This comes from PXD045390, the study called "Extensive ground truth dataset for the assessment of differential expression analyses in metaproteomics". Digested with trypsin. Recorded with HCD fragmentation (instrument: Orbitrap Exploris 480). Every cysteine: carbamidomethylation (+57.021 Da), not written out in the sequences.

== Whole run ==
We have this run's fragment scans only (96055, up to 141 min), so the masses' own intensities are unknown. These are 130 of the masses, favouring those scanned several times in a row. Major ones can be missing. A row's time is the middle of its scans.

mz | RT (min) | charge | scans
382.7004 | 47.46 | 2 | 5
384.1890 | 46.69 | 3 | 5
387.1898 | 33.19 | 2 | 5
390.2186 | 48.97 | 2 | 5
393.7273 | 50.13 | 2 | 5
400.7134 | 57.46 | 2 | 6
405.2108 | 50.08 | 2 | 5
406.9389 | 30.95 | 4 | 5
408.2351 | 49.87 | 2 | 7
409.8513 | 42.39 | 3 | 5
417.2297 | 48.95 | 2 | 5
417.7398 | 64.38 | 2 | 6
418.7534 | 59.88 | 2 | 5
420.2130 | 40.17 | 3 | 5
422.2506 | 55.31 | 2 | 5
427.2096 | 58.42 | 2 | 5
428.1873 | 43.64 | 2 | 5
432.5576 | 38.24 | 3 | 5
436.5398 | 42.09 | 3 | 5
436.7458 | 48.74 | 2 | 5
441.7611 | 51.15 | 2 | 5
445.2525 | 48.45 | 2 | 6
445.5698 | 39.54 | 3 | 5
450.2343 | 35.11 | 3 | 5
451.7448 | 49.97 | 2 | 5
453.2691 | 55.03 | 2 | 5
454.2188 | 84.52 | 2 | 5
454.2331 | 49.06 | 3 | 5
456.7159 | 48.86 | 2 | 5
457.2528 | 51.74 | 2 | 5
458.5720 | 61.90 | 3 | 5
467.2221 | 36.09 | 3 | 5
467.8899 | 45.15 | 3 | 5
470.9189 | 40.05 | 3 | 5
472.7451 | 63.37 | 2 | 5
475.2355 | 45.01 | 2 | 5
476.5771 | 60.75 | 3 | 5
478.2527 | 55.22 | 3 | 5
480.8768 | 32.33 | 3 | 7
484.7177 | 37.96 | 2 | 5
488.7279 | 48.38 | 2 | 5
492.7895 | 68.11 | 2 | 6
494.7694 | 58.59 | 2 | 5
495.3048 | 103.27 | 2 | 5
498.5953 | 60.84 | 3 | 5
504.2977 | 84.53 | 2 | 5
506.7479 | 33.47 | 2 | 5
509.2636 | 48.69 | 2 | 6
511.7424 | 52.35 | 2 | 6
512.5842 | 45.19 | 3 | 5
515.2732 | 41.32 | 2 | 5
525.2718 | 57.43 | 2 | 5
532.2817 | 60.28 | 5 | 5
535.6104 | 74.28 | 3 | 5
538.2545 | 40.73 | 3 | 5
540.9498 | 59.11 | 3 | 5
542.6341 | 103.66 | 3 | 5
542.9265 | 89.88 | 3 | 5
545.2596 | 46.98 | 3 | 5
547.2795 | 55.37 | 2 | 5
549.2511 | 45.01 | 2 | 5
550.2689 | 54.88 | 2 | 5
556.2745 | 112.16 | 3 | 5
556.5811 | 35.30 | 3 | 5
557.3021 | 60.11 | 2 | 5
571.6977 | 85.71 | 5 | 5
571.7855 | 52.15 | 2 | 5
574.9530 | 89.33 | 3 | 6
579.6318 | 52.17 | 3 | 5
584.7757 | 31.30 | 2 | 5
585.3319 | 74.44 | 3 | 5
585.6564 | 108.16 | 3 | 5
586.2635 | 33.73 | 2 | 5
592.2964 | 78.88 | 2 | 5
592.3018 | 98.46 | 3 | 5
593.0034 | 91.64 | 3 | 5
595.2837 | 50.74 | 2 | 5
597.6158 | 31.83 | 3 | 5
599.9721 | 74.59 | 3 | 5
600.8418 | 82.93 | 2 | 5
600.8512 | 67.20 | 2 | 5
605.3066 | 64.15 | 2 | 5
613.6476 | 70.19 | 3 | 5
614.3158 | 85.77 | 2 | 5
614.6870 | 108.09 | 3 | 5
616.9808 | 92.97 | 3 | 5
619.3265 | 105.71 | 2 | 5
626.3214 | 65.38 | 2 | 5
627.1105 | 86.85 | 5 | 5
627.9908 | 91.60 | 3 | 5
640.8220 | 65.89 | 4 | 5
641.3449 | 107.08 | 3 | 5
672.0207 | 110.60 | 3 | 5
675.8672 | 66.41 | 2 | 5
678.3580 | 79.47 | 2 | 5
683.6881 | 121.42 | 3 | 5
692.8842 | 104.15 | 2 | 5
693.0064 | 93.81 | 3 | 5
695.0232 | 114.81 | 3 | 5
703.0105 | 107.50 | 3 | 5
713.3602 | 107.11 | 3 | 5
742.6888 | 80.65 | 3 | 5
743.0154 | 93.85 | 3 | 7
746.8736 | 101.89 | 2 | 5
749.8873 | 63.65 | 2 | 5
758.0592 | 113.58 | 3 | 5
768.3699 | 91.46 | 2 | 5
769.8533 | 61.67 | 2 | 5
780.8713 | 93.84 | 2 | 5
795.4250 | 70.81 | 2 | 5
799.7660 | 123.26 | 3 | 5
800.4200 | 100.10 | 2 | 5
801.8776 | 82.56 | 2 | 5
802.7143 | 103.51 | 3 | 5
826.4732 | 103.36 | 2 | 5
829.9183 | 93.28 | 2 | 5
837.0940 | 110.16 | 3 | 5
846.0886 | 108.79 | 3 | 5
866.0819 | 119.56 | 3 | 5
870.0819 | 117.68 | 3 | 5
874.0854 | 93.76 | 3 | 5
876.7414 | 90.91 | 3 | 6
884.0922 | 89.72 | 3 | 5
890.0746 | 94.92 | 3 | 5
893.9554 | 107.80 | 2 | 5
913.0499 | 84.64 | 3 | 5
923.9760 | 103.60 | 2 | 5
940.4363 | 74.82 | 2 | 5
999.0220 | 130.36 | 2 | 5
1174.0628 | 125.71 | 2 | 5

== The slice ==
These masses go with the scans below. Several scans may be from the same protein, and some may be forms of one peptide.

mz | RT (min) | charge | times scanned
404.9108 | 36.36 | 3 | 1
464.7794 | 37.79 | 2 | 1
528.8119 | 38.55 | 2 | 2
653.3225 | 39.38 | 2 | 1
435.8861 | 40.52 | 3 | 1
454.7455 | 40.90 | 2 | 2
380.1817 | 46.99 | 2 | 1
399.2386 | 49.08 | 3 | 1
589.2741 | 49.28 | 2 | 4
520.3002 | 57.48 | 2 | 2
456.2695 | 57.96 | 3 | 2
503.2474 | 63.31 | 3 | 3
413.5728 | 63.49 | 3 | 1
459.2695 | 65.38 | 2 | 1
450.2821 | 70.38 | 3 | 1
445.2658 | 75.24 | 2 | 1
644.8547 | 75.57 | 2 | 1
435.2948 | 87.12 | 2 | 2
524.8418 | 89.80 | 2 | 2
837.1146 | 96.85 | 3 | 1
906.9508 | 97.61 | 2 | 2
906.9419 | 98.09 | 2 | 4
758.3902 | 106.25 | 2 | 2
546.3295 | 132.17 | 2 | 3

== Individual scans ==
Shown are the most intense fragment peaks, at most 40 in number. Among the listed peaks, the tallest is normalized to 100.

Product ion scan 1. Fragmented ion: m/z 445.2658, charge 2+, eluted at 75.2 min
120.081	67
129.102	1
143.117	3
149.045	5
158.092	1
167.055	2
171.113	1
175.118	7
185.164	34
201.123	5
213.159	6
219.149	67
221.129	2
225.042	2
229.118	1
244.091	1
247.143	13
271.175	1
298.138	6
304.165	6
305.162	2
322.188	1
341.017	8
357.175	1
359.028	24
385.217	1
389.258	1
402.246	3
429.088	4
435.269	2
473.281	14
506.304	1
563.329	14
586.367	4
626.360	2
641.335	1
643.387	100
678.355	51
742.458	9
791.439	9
Possible peptides:
1. FVGIANLR (confidence 0.99)
Peak assignments:
m/z 120.081: Imm-F
m/z 143.117: int GI-CO
m/z 158.092: y1-NH3
m/z 171.113: int GI
m/z 175.118: y1
m/z 219.149: a2
m/z 247.143: b2
m/z 271.175: y2-NH3
m/z 304.165: b3
m/z 385.217: y3-NH3
m/z 402.246: y3
m/z 473.281: y4
m/z 586.367: y5
m/z 626.360: y6-NH3
m/z 643.387: y6
m/z 742.458: y7
Looks chimeric with: VIDGALFR (2+, m/z 445.76): b2 213.159, y2 322.188, y3 435.269, y4 506.304, y5 563.329, y6 678.355, y7 791.439

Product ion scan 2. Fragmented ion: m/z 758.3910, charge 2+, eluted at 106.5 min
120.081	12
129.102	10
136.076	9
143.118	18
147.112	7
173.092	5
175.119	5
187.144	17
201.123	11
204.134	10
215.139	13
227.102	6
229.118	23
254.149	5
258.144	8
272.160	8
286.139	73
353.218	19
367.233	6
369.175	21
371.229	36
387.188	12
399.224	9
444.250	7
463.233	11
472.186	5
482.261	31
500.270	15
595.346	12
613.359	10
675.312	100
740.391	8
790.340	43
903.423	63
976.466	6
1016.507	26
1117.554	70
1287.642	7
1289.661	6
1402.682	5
Possible peptides:
1. IDGITILDPDCVGK (confidence 0.99)
Peak assignments:
m/z 129.102: y1-H2O
m/z 147.112: y1
m/z 187.144: int IT-CO
m/z 201.123: a2
m/z 204.134: y2
m/z 215.139: int IT
m/z 229.118: b2
m/z 254.149: int GIT-H2O
m/z 258.144: a3
m/z 272.160: int GIT
m/z 286.139: b3
m/z 371.229: a4
m/z 387.188: int DGIT
m/z 399.224: b4
m/z 463.233: y4
m/z 472.186: int PDCV
m/z 482.261: b5-H2O
m/z 500.270: b5
m/z 595.346: b6-H2O
m/z 613.359: b6
m/z 675.312: y6
m/z 790.340: y7
m/z 903.423: y8
m/z 1016.507: y9
m/z 1117.554: y10
m/z 1402.682: y13

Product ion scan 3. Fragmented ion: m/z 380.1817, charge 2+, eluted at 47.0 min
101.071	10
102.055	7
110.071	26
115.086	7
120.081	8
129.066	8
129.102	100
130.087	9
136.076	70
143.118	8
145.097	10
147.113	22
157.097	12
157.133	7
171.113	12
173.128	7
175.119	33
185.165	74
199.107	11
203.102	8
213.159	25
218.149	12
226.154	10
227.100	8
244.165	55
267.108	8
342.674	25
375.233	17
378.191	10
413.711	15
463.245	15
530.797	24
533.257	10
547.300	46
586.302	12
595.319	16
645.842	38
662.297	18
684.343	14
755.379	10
Possible peptides:
1. EPEEGAK (confidence 0.50)
2. PESDPSK (confidence 0.10)
Peak assignments (first sequence):
m/z 102.055: a1
m/z 129.102: y1-H2O
m/z 130.087: y1-NH3
m/z 147.113: y1
m/z 199.107: a2
m/z 218.149: y2
m/z 227.100: b2
m/z 533.257: y5

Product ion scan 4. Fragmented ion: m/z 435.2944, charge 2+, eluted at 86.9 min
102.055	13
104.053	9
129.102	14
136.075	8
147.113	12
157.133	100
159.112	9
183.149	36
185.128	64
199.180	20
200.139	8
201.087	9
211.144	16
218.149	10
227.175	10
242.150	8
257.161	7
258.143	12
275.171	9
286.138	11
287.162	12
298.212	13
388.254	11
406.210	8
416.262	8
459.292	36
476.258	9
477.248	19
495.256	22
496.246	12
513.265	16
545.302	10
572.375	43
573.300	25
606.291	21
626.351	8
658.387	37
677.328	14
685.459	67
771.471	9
Possible peptides:
1. ALLLAGLAK (confidence 0.99)
Peak assignments:
m/z 129.102: y1-H2O
m/z 147.113: y1
m/z 157.133: a2
m/z 185.128: b2
m/z 199.180: int LL-CO
m/z 200.139: y2-H2O
m/z 218.149: y2
m/z 227.175: int LL
m/z 242.150: int LAG
m/z 298.212: b3
m/z 388.254: y4
m/z 459.292: y5
m/z 572.375: y6
m/z 685.459: y7
Looks chimeric with: QVGLDIAEAMQK (3+, m/z 434.90): y2 275.171, y3 406.210, y4 477.248, b5 513.265, y5 606.291, b6 626.351, y6 677.328

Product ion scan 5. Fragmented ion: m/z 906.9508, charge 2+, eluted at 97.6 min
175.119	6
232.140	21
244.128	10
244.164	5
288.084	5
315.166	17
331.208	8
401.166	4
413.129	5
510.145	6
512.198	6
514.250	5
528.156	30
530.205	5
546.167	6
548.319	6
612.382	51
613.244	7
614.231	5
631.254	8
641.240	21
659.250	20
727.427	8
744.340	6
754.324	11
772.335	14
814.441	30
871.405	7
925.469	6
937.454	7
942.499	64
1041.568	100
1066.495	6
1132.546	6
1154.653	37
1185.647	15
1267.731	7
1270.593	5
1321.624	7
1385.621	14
Possible peptides:
1. EEGDDLIVQSDPALVGR (confidence 0.99)
Peak assignments:
m/z 175.119: y1
m/z 232.140: y2
m/z 288.084: int GDD
m/z 331.208: y3
m/z 401.166: int GDDL
m/z 413.129: b4-H2O
m/z 528.156: b5-H2O
m/z 546.167: b5
m/z 612.382: y6
m/z 631.254: a6
m/z 641.240: b6-H2O
m/z 659.250: b6
m/z 744.340: a7
m/z 754.324: b7-H2O
m/z 772.335: b7
m/z 814.441: y8
m/z 871.405: b8
m/z 925.469: y9-NH3
m/z 942.499: y9
m/z 1041.568: y10
m/z 1154.653: y11
m/z 1267.731: y12
Looks chimeric with: SGVAINGFEGGQM(+15.99)PIYR (2+, m/z 906.43): b3 244.128, b4 315.166, y4 548.319, y8 937.454, y9 1066.495, y11 1270.593

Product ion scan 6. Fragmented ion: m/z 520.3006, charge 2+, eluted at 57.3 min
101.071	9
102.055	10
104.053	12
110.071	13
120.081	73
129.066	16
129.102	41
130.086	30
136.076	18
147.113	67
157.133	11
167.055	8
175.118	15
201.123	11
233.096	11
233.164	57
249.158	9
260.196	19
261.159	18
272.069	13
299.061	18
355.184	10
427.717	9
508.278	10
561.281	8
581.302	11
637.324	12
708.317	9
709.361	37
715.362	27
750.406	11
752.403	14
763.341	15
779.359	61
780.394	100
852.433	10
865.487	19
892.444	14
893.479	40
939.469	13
Possible peptides:
1. (-17.03)-QRELAQAIK (confidence 0.99)
Peak assignments:
m/z 101.071: Imm-Q
m/z 102.055: Imm-E
m/z 129.102: y1-H2O
m/z 130.086: y1-NH3
m/z 147.113: y1
m/z 260.196: y2
m/z 355.184: b6^2
m/z 581.302: b5
m/z 709.361: b6
m/z 752.403: a7
m/z 780.394: b7
m/z 865.487: a8
m/z 893.479: b8

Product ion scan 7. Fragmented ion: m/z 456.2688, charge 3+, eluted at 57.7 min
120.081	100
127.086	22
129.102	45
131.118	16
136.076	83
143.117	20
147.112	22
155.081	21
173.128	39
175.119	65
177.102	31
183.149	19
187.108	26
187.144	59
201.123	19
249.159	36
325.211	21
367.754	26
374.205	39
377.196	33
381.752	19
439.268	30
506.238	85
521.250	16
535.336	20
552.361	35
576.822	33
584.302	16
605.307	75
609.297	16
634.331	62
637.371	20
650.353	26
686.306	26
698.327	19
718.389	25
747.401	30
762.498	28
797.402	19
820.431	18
Possible peptides:
1. KRPIGPLVEAMR (confidence 0.99)
Peak assignments:
m/z 175.119: y1
m/z 325.211: b6^2
m/z 377.196: y3
m/z 381.752: b7^2
m/z 506.238: y4
m/z 535.336: b5-NH3
m/z 552.361: b5
m/z 605.307: y5
m/z 718.389: y6
m/z 762.498: b7

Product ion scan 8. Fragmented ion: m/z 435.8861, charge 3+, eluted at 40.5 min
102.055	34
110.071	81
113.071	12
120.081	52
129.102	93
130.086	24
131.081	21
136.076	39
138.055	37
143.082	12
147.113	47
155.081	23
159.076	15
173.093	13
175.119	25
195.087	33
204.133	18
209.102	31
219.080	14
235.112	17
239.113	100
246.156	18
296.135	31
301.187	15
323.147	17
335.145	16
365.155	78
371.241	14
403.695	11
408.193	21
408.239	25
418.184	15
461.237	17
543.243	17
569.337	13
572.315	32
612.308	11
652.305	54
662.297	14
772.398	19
Possible peptides: no confident match

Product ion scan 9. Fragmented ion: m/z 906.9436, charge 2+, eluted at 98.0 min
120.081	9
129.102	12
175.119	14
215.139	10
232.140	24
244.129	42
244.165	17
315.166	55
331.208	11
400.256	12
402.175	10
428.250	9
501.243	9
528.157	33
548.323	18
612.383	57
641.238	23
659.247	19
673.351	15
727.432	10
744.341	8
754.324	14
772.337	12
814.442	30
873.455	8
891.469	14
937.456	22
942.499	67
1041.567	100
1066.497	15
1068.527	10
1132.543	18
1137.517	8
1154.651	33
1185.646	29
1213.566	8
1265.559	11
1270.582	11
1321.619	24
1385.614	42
The same precursor as scan 5 and at about the same time. Recurring here: scan 5's y1, y2, y3, y6, y8, y9, y10 and y11.
Possible peptides:
1. EEGDDLIVQSDPALVGR (confidence 0.90)
Peak assignments:
m/z 175.119: y1
m/z 232.140: y2
m/z 331.208: y3
m/z 528.157: b5-H2O
m/z 612.383: y6
m/z 641.238: b6-H2O
m/z 659.247: b6
m/z 744.341: a7
m/z 754.324: b7-H2O
m/z 772.337: b7
m/z 814.442: y8
m/z 942.499: y9
m/z 1041.567: y10
m/z 1154.651: y11
Looks chimeric with: SGVAINGFEGGQM(+15.99)PIYR (2+, m/z 906.43): b3 244.129, b4 315.166, b5 428.250, y8 937.456, y9 1066.497, y10 1213.566, y11 1270.582

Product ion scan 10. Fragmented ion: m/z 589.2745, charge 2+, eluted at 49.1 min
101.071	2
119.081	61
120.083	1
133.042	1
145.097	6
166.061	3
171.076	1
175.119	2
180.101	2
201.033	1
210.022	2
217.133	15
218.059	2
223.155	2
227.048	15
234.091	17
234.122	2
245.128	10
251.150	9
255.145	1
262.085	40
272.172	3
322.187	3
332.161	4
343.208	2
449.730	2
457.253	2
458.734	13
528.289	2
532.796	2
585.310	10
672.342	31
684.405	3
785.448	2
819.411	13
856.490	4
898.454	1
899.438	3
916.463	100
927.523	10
Possible peptides:
1. TCPFSGANAPR (confidence 0.99)
Peak assignments:
m/z 120.083: Imm-F
m/z 133.042: Imm-C(cam)
m/z 175.119: y1
m/z 217.133: int PF-CO
m/z 234.091: a2
m/z 245.128: int PF
m/z 255.145: y2-NH3
m/z 262.085: b2
m/z 272.172: y2
m/z 332.161: int PFS
m/z 343.208: y3
m/z 449.730: y9-H2O^2
m/z 457.253: y4
m/z 458.734: y9^2
m/z 528.289: y5
m/z 585.310: y6
m/z 672.342: y7
m/z 819.411: y8
m/z 898.454: y9-H2O
m/z 899.438: y9-NH3
m/z 916.463: y9
Looks chimeric with: LHAATPAIVER (2+, m/z 589.34): b2 251.150, b3 322.187, y6 684.405, y7 785.448, y8 856.490, y9 927.523

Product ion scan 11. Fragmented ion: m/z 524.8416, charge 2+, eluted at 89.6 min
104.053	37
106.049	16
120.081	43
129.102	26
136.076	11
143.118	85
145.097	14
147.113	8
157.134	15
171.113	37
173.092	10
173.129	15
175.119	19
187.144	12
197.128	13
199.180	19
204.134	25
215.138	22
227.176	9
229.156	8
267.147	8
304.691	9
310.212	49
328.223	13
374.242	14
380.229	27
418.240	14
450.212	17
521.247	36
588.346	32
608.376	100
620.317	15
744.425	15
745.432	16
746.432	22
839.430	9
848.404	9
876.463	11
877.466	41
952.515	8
Possible peptides:
1. LTIIPPGKPL (confidence 0.65)
Peak assignments:
m/z 187.144: a2
m/z 197.128: b2-H2O
m/z 215.138: b2
m/z 229.156: y2
m/z 304.691: y6^2
m/z 310.212: b3-H2O
m/z 328.223: b3
m/z 380.229: int PPGK
m/z 608.376: y6

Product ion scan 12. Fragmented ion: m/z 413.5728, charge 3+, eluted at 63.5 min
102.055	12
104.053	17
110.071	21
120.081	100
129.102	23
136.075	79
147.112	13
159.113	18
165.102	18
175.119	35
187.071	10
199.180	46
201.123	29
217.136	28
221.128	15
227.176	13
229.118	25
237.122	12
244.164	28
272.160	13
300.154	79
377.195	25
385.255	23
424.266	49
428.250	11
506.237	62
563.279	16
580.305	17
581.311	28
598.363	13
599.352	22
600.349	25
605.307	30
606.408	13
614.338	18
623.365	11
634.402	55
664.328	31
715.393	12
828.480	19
Against scan 7, this peptide measures about 128.09 Da lighter. Shared peaks include scan 7's y1, y3, y4 and y5. Shifted by that mass: scan 7's b5 to 424.266 (b4 here), b7 to 634.402 (b6 here).
Possible peptides:
1. RPIGPLVEAMR (confidence 0.99)
Peak assignments:
m/z 102.055: Imm-E
m/z 104.053: Imm-M
m/z 175.119: y1
m/z 300.154: int VEA
m/z 377.195: y3
m/z 424.266: b4
m/z 506.237: y4
m/z 605.307: y5
m/z 606.408: a6
m/z 634.402: b6

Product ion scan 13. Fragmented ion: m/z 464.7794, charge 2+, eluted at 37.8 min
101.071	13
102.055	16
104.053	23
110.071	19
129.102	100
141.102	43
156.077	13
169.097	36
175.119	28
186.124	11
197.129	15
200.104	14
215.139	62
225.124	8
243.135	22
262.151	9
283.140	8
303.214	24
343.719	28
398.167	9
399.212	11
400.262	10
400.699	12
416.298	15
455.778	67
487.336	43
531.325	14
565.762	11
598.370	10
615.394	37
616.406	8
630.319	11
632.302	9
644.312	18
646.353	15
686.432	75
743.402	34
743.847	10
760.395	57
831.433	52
Possible peptides:
1. ELAQAIKR (confidence 0.90)
Peak assignments:
m/z 101.071: Imm-Q
m/z 102.055: a1
m/z 175.119: y1
m/z 200.104: int AQ
m/z 215.139: a2
m/z 225.124: b2-H2O
m/z 243.135: b2
m/z 303.214: y2
m/z 343.719: y6^2
m/z 400.262: y7^2
m/z 416.298: y3
m/z 455.778: parent-H2O^2
m/z 487.336: y4
m/z 598.370: y5-NH3
m/z 615.394: y5
m/z 686.432: y6

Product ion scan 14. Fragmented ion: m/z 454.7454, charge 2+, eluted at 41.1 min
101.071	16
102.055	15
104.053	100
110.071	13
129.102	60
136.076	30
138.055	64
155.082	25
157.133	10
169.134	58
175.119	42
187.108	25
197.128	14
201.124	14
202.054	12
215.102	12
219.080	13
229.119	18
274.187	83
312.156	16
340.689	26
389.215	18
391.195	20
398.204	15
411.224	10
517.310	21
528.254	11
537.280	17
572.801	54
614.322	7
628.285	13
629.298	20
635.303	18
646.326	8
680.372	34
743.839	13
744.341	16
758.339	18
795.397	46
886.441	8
Possible peptides:
1. IDYKDVR (confidence 0.99)
Peak assignments:
m/z 136.076: Imm-Y
m/z 175.119: y1
m/z 201.124: a2
m/z 229.119: b2
m/z 274.187: y2
m/z 340.689: y5^2
m/z 389.215: y3
m/z 398.204: y6^2
m/z 517.310: y4
m/z 635.303: b5
m/z 680.372: y5
m/z 795.397: y6

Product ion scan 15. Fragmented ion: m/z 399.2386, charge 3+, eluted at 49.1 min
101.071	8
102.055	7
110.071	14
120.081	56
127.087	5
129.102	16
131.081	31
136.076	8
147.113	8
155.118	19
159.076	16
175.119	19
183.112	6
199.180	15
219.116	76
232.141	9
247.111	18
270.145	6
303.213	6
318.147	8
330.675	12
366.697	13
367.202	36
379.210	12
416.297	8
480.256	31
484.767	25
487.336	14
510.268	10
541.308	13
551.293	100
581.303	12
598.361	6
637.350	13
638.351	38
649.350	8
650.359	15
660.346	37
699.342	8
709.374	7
Compared with scan 6, the neutral mass is about 156.11 Da heavier. The peaks in common include scan 6's b5. Shifted by that mass: that scan's y1 to 303.213 (y2 here), y2 to 416.297 (y3 here).
Possible peptides:
1. (-17.03)-QRELAQAIKR (confidence 0.90)
Peak assignments:
m/z 101.071: Imm-Q
m/z 102.055: Imm-E
m/z 175.119: y1
m/z 303.213: y2
m/z 416.297: y3
m/z 487.336: y4
m/z 510.268: b4
m/z 581.303: b5
m/z 598.361: y5-NH3
Looks chimeric with: M(+15.99)VATFGR (2+, m/z 399.20): y2 232.141, b2 247.111, b3 318.147, y3 379.210, y4 480.256, y5 551.293, y6 650.359

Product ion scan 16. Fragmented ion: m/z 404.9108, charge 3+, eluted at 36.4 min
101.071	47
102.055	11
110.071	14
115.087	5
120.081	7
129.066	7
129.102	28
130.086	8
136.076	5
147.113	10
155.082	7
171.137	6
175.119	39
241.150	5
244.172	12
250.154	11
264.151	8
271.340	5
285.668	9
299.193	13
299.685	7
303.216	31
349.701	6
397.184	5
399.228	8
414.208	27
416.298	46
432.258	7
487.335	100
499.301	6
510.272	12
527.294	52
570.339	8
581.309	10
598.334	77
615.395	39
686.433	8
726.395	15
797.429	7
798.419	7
Against scan 15, this peptide measures about 17.02 Da heavier. Recurring here: that scan's y1, y2, y3 and y4. Moved by the same mass: scan 15's b4 to 527.294, b5 to 598.334.
Possible peptides:
1. QRELAQAIKR (confidence 0.99)
Peak assignments:
m/z 101.071: a1
m/z 102.055: Imm-E
m/z 175.119: y1
m/z 244.172: y4^2
m/z 264.151: b4^2
m/z 299.685: y5-NH3^2
m/z 303.216: y2
m/z 397.184: b3-NH3
m/z 414.208: b3
m/z 416.298: y3
m/z 487.335: y4
m/z 499.301: a4
m/z 510.272: b4-NH3
m/z 527.294: b4
m/z 570.339: a5
m/z 581.309: b5-NH3
m/z 598.334: b5
m/z 615.395: y5
m/z 686.433: y6
m/z 726.395: b6
m/z 797.429: b7

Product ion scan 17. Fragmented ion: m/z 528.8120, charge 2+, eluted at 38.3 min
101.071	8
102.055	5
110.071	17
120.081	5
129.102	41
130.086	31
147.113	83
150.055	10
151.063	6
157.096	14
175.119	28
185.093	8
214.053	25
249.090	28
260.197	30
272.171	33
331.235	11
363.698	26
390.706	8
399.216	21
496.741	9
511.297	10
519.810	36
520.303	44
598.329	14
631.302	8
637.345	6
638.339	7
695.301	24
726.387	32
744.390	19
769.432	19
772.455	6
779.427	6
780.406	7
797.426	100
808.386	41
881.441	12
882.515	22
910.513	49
Relative to scan 6, the neutral mass is about 17.02 Da heavier. Shared peaks include scan 6's y1 and y2. Shifted by that mass, divided by the ion's charge: that scan's b5 to 598.329, b6 to 726.387, b6^2 to 363.698, b7 to 797.426, b8 to 910.513.
Possible peptides:
1. QRELAQAIK (confidence 0.99)
Peak assignments:
m/z 101.071: a1
m/z 102.055: Imm-E
m/z 129.102: y1-H2O
m/z 130.086: y1-NH3
m/z 147.113: y1
m/z 260.197: y2
m/z 331.235: y3
m/z 363.698: b6^2
m/z 390.706: b7-NH3^2
m/z 399.216: b7^2
m/z 519.810: parent-H2O^2
m/z 520.303: parent-NH3^2
m/z 598.329: b5
m/z 726.387: b6
m/z 769.432: a7
m/z 772.455: y7
m/z 780.406: b7-NH3
m/z 797.426: b7
m/z 882.515: a8
m/z 910.513: b8

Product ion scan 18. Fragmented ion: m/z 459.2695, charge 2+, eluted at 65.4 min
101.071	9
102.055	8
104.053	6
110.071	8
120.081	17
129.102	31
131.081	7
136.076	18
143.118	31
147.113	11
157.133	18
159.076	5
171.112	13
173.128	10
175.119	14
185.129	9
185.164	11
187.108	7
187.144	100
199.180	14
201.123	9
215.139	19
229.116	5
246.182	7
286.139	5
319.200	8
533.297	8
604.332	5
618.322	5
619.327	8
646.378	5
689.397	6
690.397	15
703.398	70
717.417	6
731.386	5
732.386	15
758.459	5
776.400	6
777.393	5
Possible peptides:
1. TLGIDVTAK (confidence 0.99)
Peak assignments:
m/z 129.102: y1-H2O
m/z 143.118: int LG-CO
m/z 147.113: y1
m/z 171.112: int LG
m/z 187.144: a2
m/z 201.123: y2-NH3
m/z 215.139: b2
m/z 229.116: int ID
m/z 286.139: int GID
m/z 319.200: y3
m/z 533.297: y5
m/z 646.378: y6
m/z 703.398: y7

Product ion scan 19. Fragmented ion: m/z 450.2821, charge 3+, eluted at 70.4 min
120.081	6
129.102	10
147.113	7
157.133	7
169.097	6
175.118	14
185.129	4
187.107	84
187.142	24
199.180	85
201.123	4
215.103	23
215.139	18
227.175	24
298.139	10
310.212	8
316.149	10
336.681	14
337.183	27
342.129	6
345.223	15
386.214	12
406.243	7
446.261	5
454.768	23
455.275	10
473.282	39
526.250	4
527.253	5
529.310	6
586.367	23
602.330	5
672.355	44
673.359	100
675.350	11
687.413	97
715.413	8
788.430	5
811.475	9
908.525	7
Possible peptides:
1. LTIIPPGKPLSGR (confidence 0.85)
Peak assignments:
m/z 175.118: y1
m/z 187.142: a2
m/z 215.139: b2
m/z 310.212: b3-H2O
m/z 406.243: y8^2
m/z 446.261: y9-NH3^2
m/z 454.768: y9^2
m/z 529.310: y5
m/z 811.475: y8
m/z 908.525: y9

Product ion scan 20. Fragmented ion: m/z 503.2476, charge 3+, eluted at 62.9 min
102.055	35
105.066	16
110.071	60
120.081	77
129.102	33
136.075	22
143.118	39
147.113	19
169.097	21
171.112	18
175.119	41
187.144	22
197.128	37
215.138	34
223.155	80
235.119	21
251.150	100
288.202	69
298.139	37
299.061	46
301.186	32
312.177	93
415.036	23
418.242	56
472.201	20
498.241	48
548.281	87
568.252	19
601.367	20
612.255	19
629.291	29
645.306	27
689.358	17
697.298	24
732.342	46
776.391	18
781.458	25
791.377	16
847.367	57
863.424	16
Possible peptides:
1. HLPAEIDSFADHR (confidence 0.99)
Peak assignments:
m/z 102.055: Imm-E
m/z 110.071: Imm-H
m/z 120.081: Imm-F
m/z 169.097: int PA
m/z 175.119: y1
m/z 223.155: a2
m/z 251.150: b2
m/z 298.139: int PAE
m/z 312.177: y2
m/z 498.241: y4
m/z 548.281: b5
m/z 629.291: y11^2
m/z 645.306: y5
m/z 732.342: y6
m/z 776.391: b7
m/z 847.367: y7
m/z 863.424: b8

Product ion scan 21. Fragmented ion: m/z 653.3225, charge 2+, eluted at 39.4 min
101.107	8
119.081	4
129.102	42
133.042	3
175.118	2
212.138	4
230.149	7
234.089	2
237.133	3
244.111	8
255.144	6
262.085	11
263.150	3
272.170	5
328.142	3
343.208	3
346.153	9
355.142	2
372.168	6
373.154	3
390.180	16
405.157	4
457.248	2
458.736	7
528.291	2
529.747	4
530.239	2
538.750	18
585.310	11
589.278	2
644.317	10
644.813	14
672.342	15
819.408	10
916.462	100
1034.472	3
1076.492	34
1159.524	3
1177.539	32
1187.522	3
Relative to scan 10, this peptide measures about 128.10 Da heavier. Shared peaks include that scan's y3, y4, y5, y6, y7, y8, y9 and y9^2. Moved by the same mass: that scan's b2 to 390.180 (b3 here).
Possible peptides:
1. KTCPFSGANAPR (confidence 0.99)
Peak assignments:
m/z 101.107: a1
m/z 133.042: Imm-C(cam)
m/z 175.118: y1
m/z 212.138: b2-H2O
m/z 230.149: b2
m/z 234.089: int TC-CO
m/z 255.144: y2-NH3
m/z 262.085: int TC
m/z 272.170: y2
m/z 343.208: y3
m/z 372.168: b3-H2O
m/z 373.154: b3-NH3
m/z 390.180: b3
m/z 405.157: int CPF
m/z 457.248: y4
m/z 458.736: y9^2
m/z 528.291: y5
m/z 529.747: y10-H2O^2
m/z 530.239: y10-NH3^2
m/z 538.750: y10^2
m/z 585.310: y6
m/z 589.278: y11^2
m/z 644.317: parent-H2O^2
m/z 644.813: parent-NH3^2
m/z 672.342: y7
m/z 819.408: y8
m/z 916.462: y9
m/z 1034.472: b10
m/z 1076.492: y10
m/z 1159.524: y11-H2O
m/z 1177.539: y11

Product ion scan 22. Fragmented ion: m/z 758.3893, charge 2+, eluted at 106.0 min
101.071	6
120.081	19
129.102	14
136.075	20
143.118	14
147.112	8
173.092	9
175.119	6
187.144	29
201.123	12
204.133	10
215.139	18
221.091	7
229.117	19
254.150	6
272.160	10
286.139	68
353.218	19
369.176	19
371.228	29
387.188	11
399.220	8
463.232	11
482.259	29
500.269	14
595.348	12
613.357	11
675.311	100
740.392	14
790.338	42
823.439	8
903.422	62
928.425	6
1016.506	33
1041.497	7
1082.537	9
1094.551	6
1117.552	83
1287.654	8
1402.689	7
Same precursor as scan 2 and at about the same time. Shared peaks include that scan's y2, y4, y6, y7, y8, y9, y10 and y13.
Possible peptides:
1. IDGITILDPDCVGK (confidence 0.99)
Peak assignments:
m/z 129.102: y1-H2O
m/z 147.112: y1
m/z 187.144: int IT-CO
m/z 201.123: a2
m/z 204.133: y2
m/z 215.139: int IT
m/z 229.117: b2
m/z 254.150: int GIT-H2O
m/z 272.160: int GIT
m/z 286.139: b3
m/z 371.228: a4
m/z 387.188: int DGIT
m/z 399.220: b4
m/z 463.232: y4
m/z 482.259: b5-H2O
m/z 500.269: b5
m/z 595.348: b6-H2O
m/z 613.357: b6
m/z 675.311: y6
m/z 790.338: y7
m/z 903.422: y8
m/z 1016.506: y9
m/z 1117.552: y10
m/z 1287.654: y12
m/z 1402.689: y13

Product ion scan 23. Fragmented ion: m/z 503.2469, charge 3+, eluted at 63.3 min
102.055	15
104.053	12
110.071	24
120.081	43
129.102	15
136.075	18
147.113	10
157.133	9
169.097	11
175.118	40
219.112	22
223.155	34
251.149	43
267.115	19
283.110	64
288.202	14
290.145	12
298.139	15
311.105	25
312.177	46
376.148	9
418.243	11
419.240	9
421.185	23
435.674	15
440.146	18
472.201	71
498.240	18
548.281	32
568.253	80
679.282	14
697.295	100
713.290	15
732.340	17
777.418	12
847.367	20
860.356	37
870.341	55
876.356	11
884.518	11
Same precursor as scan 20 and at about the same time. Recurring here: scan 20's b2, b5, y1, y2, y4, y6 and y7.
Possible peptides:
1. HLPAEIDSFADHR (confidence 0.99)
Peak assignments:
m/z 102.055: Imm-E
m/z 110.071: Imm-H
m/z 120.081: Imm-F
m/z 175.118: y1
m/z 223.155: a2
m/z 251.149: b2
m/z 298.139: int PAE
m/z 312.177: y2
m/z 419.240: b4
m/z 498.240: y4
m/z 548.281: b5
m/z 732.340: y6
m/z 847.367: y7
Looks chimeric with: M(+15.99)YEFMDR (2+, m/z 504.20): y2 290.145, b2 311.105, y3 421.185, b3 440.146, y4 568.253, y5 697.295, y6 860.356

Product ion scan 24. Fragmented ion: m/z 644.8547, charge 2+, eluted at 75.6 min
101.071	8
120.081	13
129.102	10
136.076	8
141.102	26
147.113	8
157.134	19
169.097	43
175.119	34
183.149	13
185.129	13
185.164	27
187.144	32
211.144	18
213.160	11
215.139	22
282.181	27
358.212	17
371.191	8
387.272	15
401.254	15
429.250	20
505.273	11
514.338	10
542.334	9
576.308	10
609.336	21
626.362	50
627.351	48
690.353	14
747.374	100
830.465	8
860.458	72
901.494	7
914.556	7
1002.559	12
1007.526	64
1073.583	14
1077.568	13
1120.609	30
Possible peptides:
1. APLFLGNAGTATR (confidence 0.99)
Peak assignments:
m/z 120.081: Imm-F
m/z 141.102: a2
m/z 169.097: b2
m/z 175.119: y1
m/z 183.149: int PL-CO
m/z 211.144: int PL
m/z 282.181: b3
m/z 358.212: int PLF
m/z 401.254: a4
m/z 429.250: b4
m/z 505.273: y5
m/z 514.338: a5
m/z 542.334: b5
m/z 576.308: y6
m/z 609.336: y12^2
m/z 690.353: y7
m/z 747.374: y8
m/z 860.458: y9
m/z 1007.526: y10
m/z 1120.609: y11

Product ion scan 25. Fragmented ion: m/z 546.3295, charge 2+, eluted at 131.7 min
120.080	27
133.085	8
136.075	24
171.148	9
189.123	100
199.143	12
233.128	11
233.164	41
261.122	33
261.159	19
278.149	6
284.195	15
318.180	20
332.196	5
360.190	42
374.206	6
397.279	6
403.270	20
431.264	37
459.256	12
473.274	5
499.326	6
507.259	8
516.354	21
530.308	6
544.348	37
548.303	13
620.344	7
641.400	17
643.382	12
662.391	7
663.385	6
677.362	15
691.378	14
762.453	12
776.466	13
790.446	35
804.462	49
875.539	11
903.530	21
Possible peptides:
1. FLGLLPYVVA (confidence 0.99)
Peak assignments:
m/z 120.080: Imm-F
m/z 136.075: Imm-Y
m/z 171.148: int VV-CO
m/z 189.123: y2
m/z 199.143: int VV
m/z 233.128: int PY-CO
m/z 233.164: a2
m/z 261.122: int PY
m/z 261.159: b2
m/z 284.195: int LGL
m/z 318.180: b3
m/z 360.190: int PYV
m/z 374.206: int LPY
m/z 397.279: int LGLL
m/z 403.270: a4
m/z 431.264: b4
m/z 459.256: int PYVV
m/z 473.274: int LPYV
m/z 516.354: a5
m/z 544.348: b5
m/z 548.303: y5
m/z 641.400: b6
m/z 776.466: a7
m/z 804.462: b7
m/z 875.539: a8
m/z 903.530: b8

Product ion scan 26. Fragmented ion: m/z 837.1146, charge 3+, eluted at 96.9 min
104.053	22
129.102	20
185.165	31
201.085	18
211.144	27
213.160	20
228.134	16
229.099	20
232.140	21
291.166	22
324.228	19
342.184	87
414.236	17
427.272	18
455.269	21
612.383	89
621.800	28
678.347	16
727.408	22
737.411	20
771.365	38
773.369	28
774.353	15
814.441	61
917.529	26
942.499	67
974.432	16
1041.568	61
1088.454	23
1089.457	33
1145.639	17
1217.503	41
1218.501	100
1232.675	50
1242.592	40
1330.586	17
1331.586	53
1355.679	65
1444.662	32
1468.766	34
Compared with scan 5, this peptide measures about 696.43 Da heavier. The peaks in common include scan 5's y2, y6, y8, y9 and y10. Shifted by that mass: that scan's b5 to 1242.592 (b12 here), b6 to 1355.679 (b13 here), b7 to 1468.766 (b14 here).
Possible peptides:
1. IVSGLAREEGDDLIVQSDPALVGR (confidence 0.90)
Peak assignments:
m/z 185.165: a2
m/z 213.160: b2
m/z 228.134: int VQ
m/z 232.140: y2
m/z 612.383: y6
m/z 621.800: b12^2
m/z 678.347: b13^2
m/z 727.408: y7
m/z 814.441: y8
m/z 942.499: y9
m/z 1041.568: y10
m/z 1242.592: b12
m/z 1355.679: b13
m/z 1468.766: b14
Looks chimeric with: MPLIEDAESYTMSGK (2+, m/z 836.38): b2 229.099, y3 291.166, b3 342.184, b4 455.269, y10 1088.454, y11 1217.503, y12 1330.586

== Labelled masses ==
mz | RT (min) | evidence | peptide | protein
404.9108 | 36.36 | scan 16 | QRELAQAIKR | rpsR
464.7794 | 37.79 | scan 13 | ELAQAIKR | rpsR
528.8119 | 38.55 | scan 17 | QRELAQAIK | rpsR
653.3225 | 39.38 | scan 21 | KTCPFSGANAPR | rpsR
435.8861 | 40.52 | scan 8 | unknown | -
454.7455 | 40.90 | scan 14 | IDYKDVR | rpsR
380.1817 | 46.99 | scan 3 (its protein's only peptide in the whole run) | EPEEGAK (uncertain) | Uncharacterized protein (A8HM84), if the peptide is right (rests on one peptide)
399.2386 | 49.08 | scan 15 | (-17.03)-QRELAQAIKR | rpsR
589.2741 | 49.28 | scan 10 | TCPFSGANAPR | rpsR
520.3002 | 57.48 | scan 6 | (-17.03)-QRELAQAIK | rpsR
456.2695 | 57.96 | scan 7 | KRPIGPLVEAMR | aroA
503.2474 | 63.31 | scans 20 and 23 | HLPAEIDSFADHR | aroA
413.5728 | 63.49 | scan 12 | RPIGPLVEAMR | aroA
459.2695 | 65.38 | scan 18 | TLGIDVTAK | aroA
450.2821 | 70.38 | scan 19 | LTIIPPGKPLSGR | aroA
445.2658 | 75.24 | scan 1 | FVGIANLR | aroA
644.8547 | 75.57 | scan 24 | APLFLGNAGTATR | aroA
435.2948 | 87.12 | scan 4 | ALLLAGLAK | aroA
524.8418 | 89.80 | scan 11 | LTIIPPGKPL (uncertain) | aroA, if the peptide is right
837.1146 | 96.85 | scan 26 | IVSGLAREEGDDLIVQSDPALVGR | aroA
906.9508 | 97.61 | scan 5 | EEGDDLIVQSDPALVGR | aroA
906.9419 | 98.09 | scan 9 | EEGDDLIVQSDPALVGR | aroA
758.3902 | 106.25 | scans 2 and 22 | IDGITILDPDCVGK | aroA
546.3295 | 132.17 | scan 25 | FLGLLPYVVA | rpsR

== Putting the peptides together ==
- Scans 1, 2, 4, 5, 7, 9, 12, 18, 19, 20, 22, 23, 24 and 26: 11 peptides of 3-phosphoshikimate 1-carboxyvinyltransferase (aroA, Q1MKR2, Rhizobium johnstonii). These scans cover residues 7-19, 32-40, 89-101, 124-144, 315-322, 339-375 and 387-400 of its 420 residues. Scan 11 may belong here too.
- Scans 6, 10, 13, 14, 15, 16, 17, 21 and 25: 7 peptides of Small ribosomal subunit protein bS18 (rpsR, Q1MJ11, Rhizobium johnstonii). These scans cover residues 18-36, 61-70 and 73-82 of its 82 residues.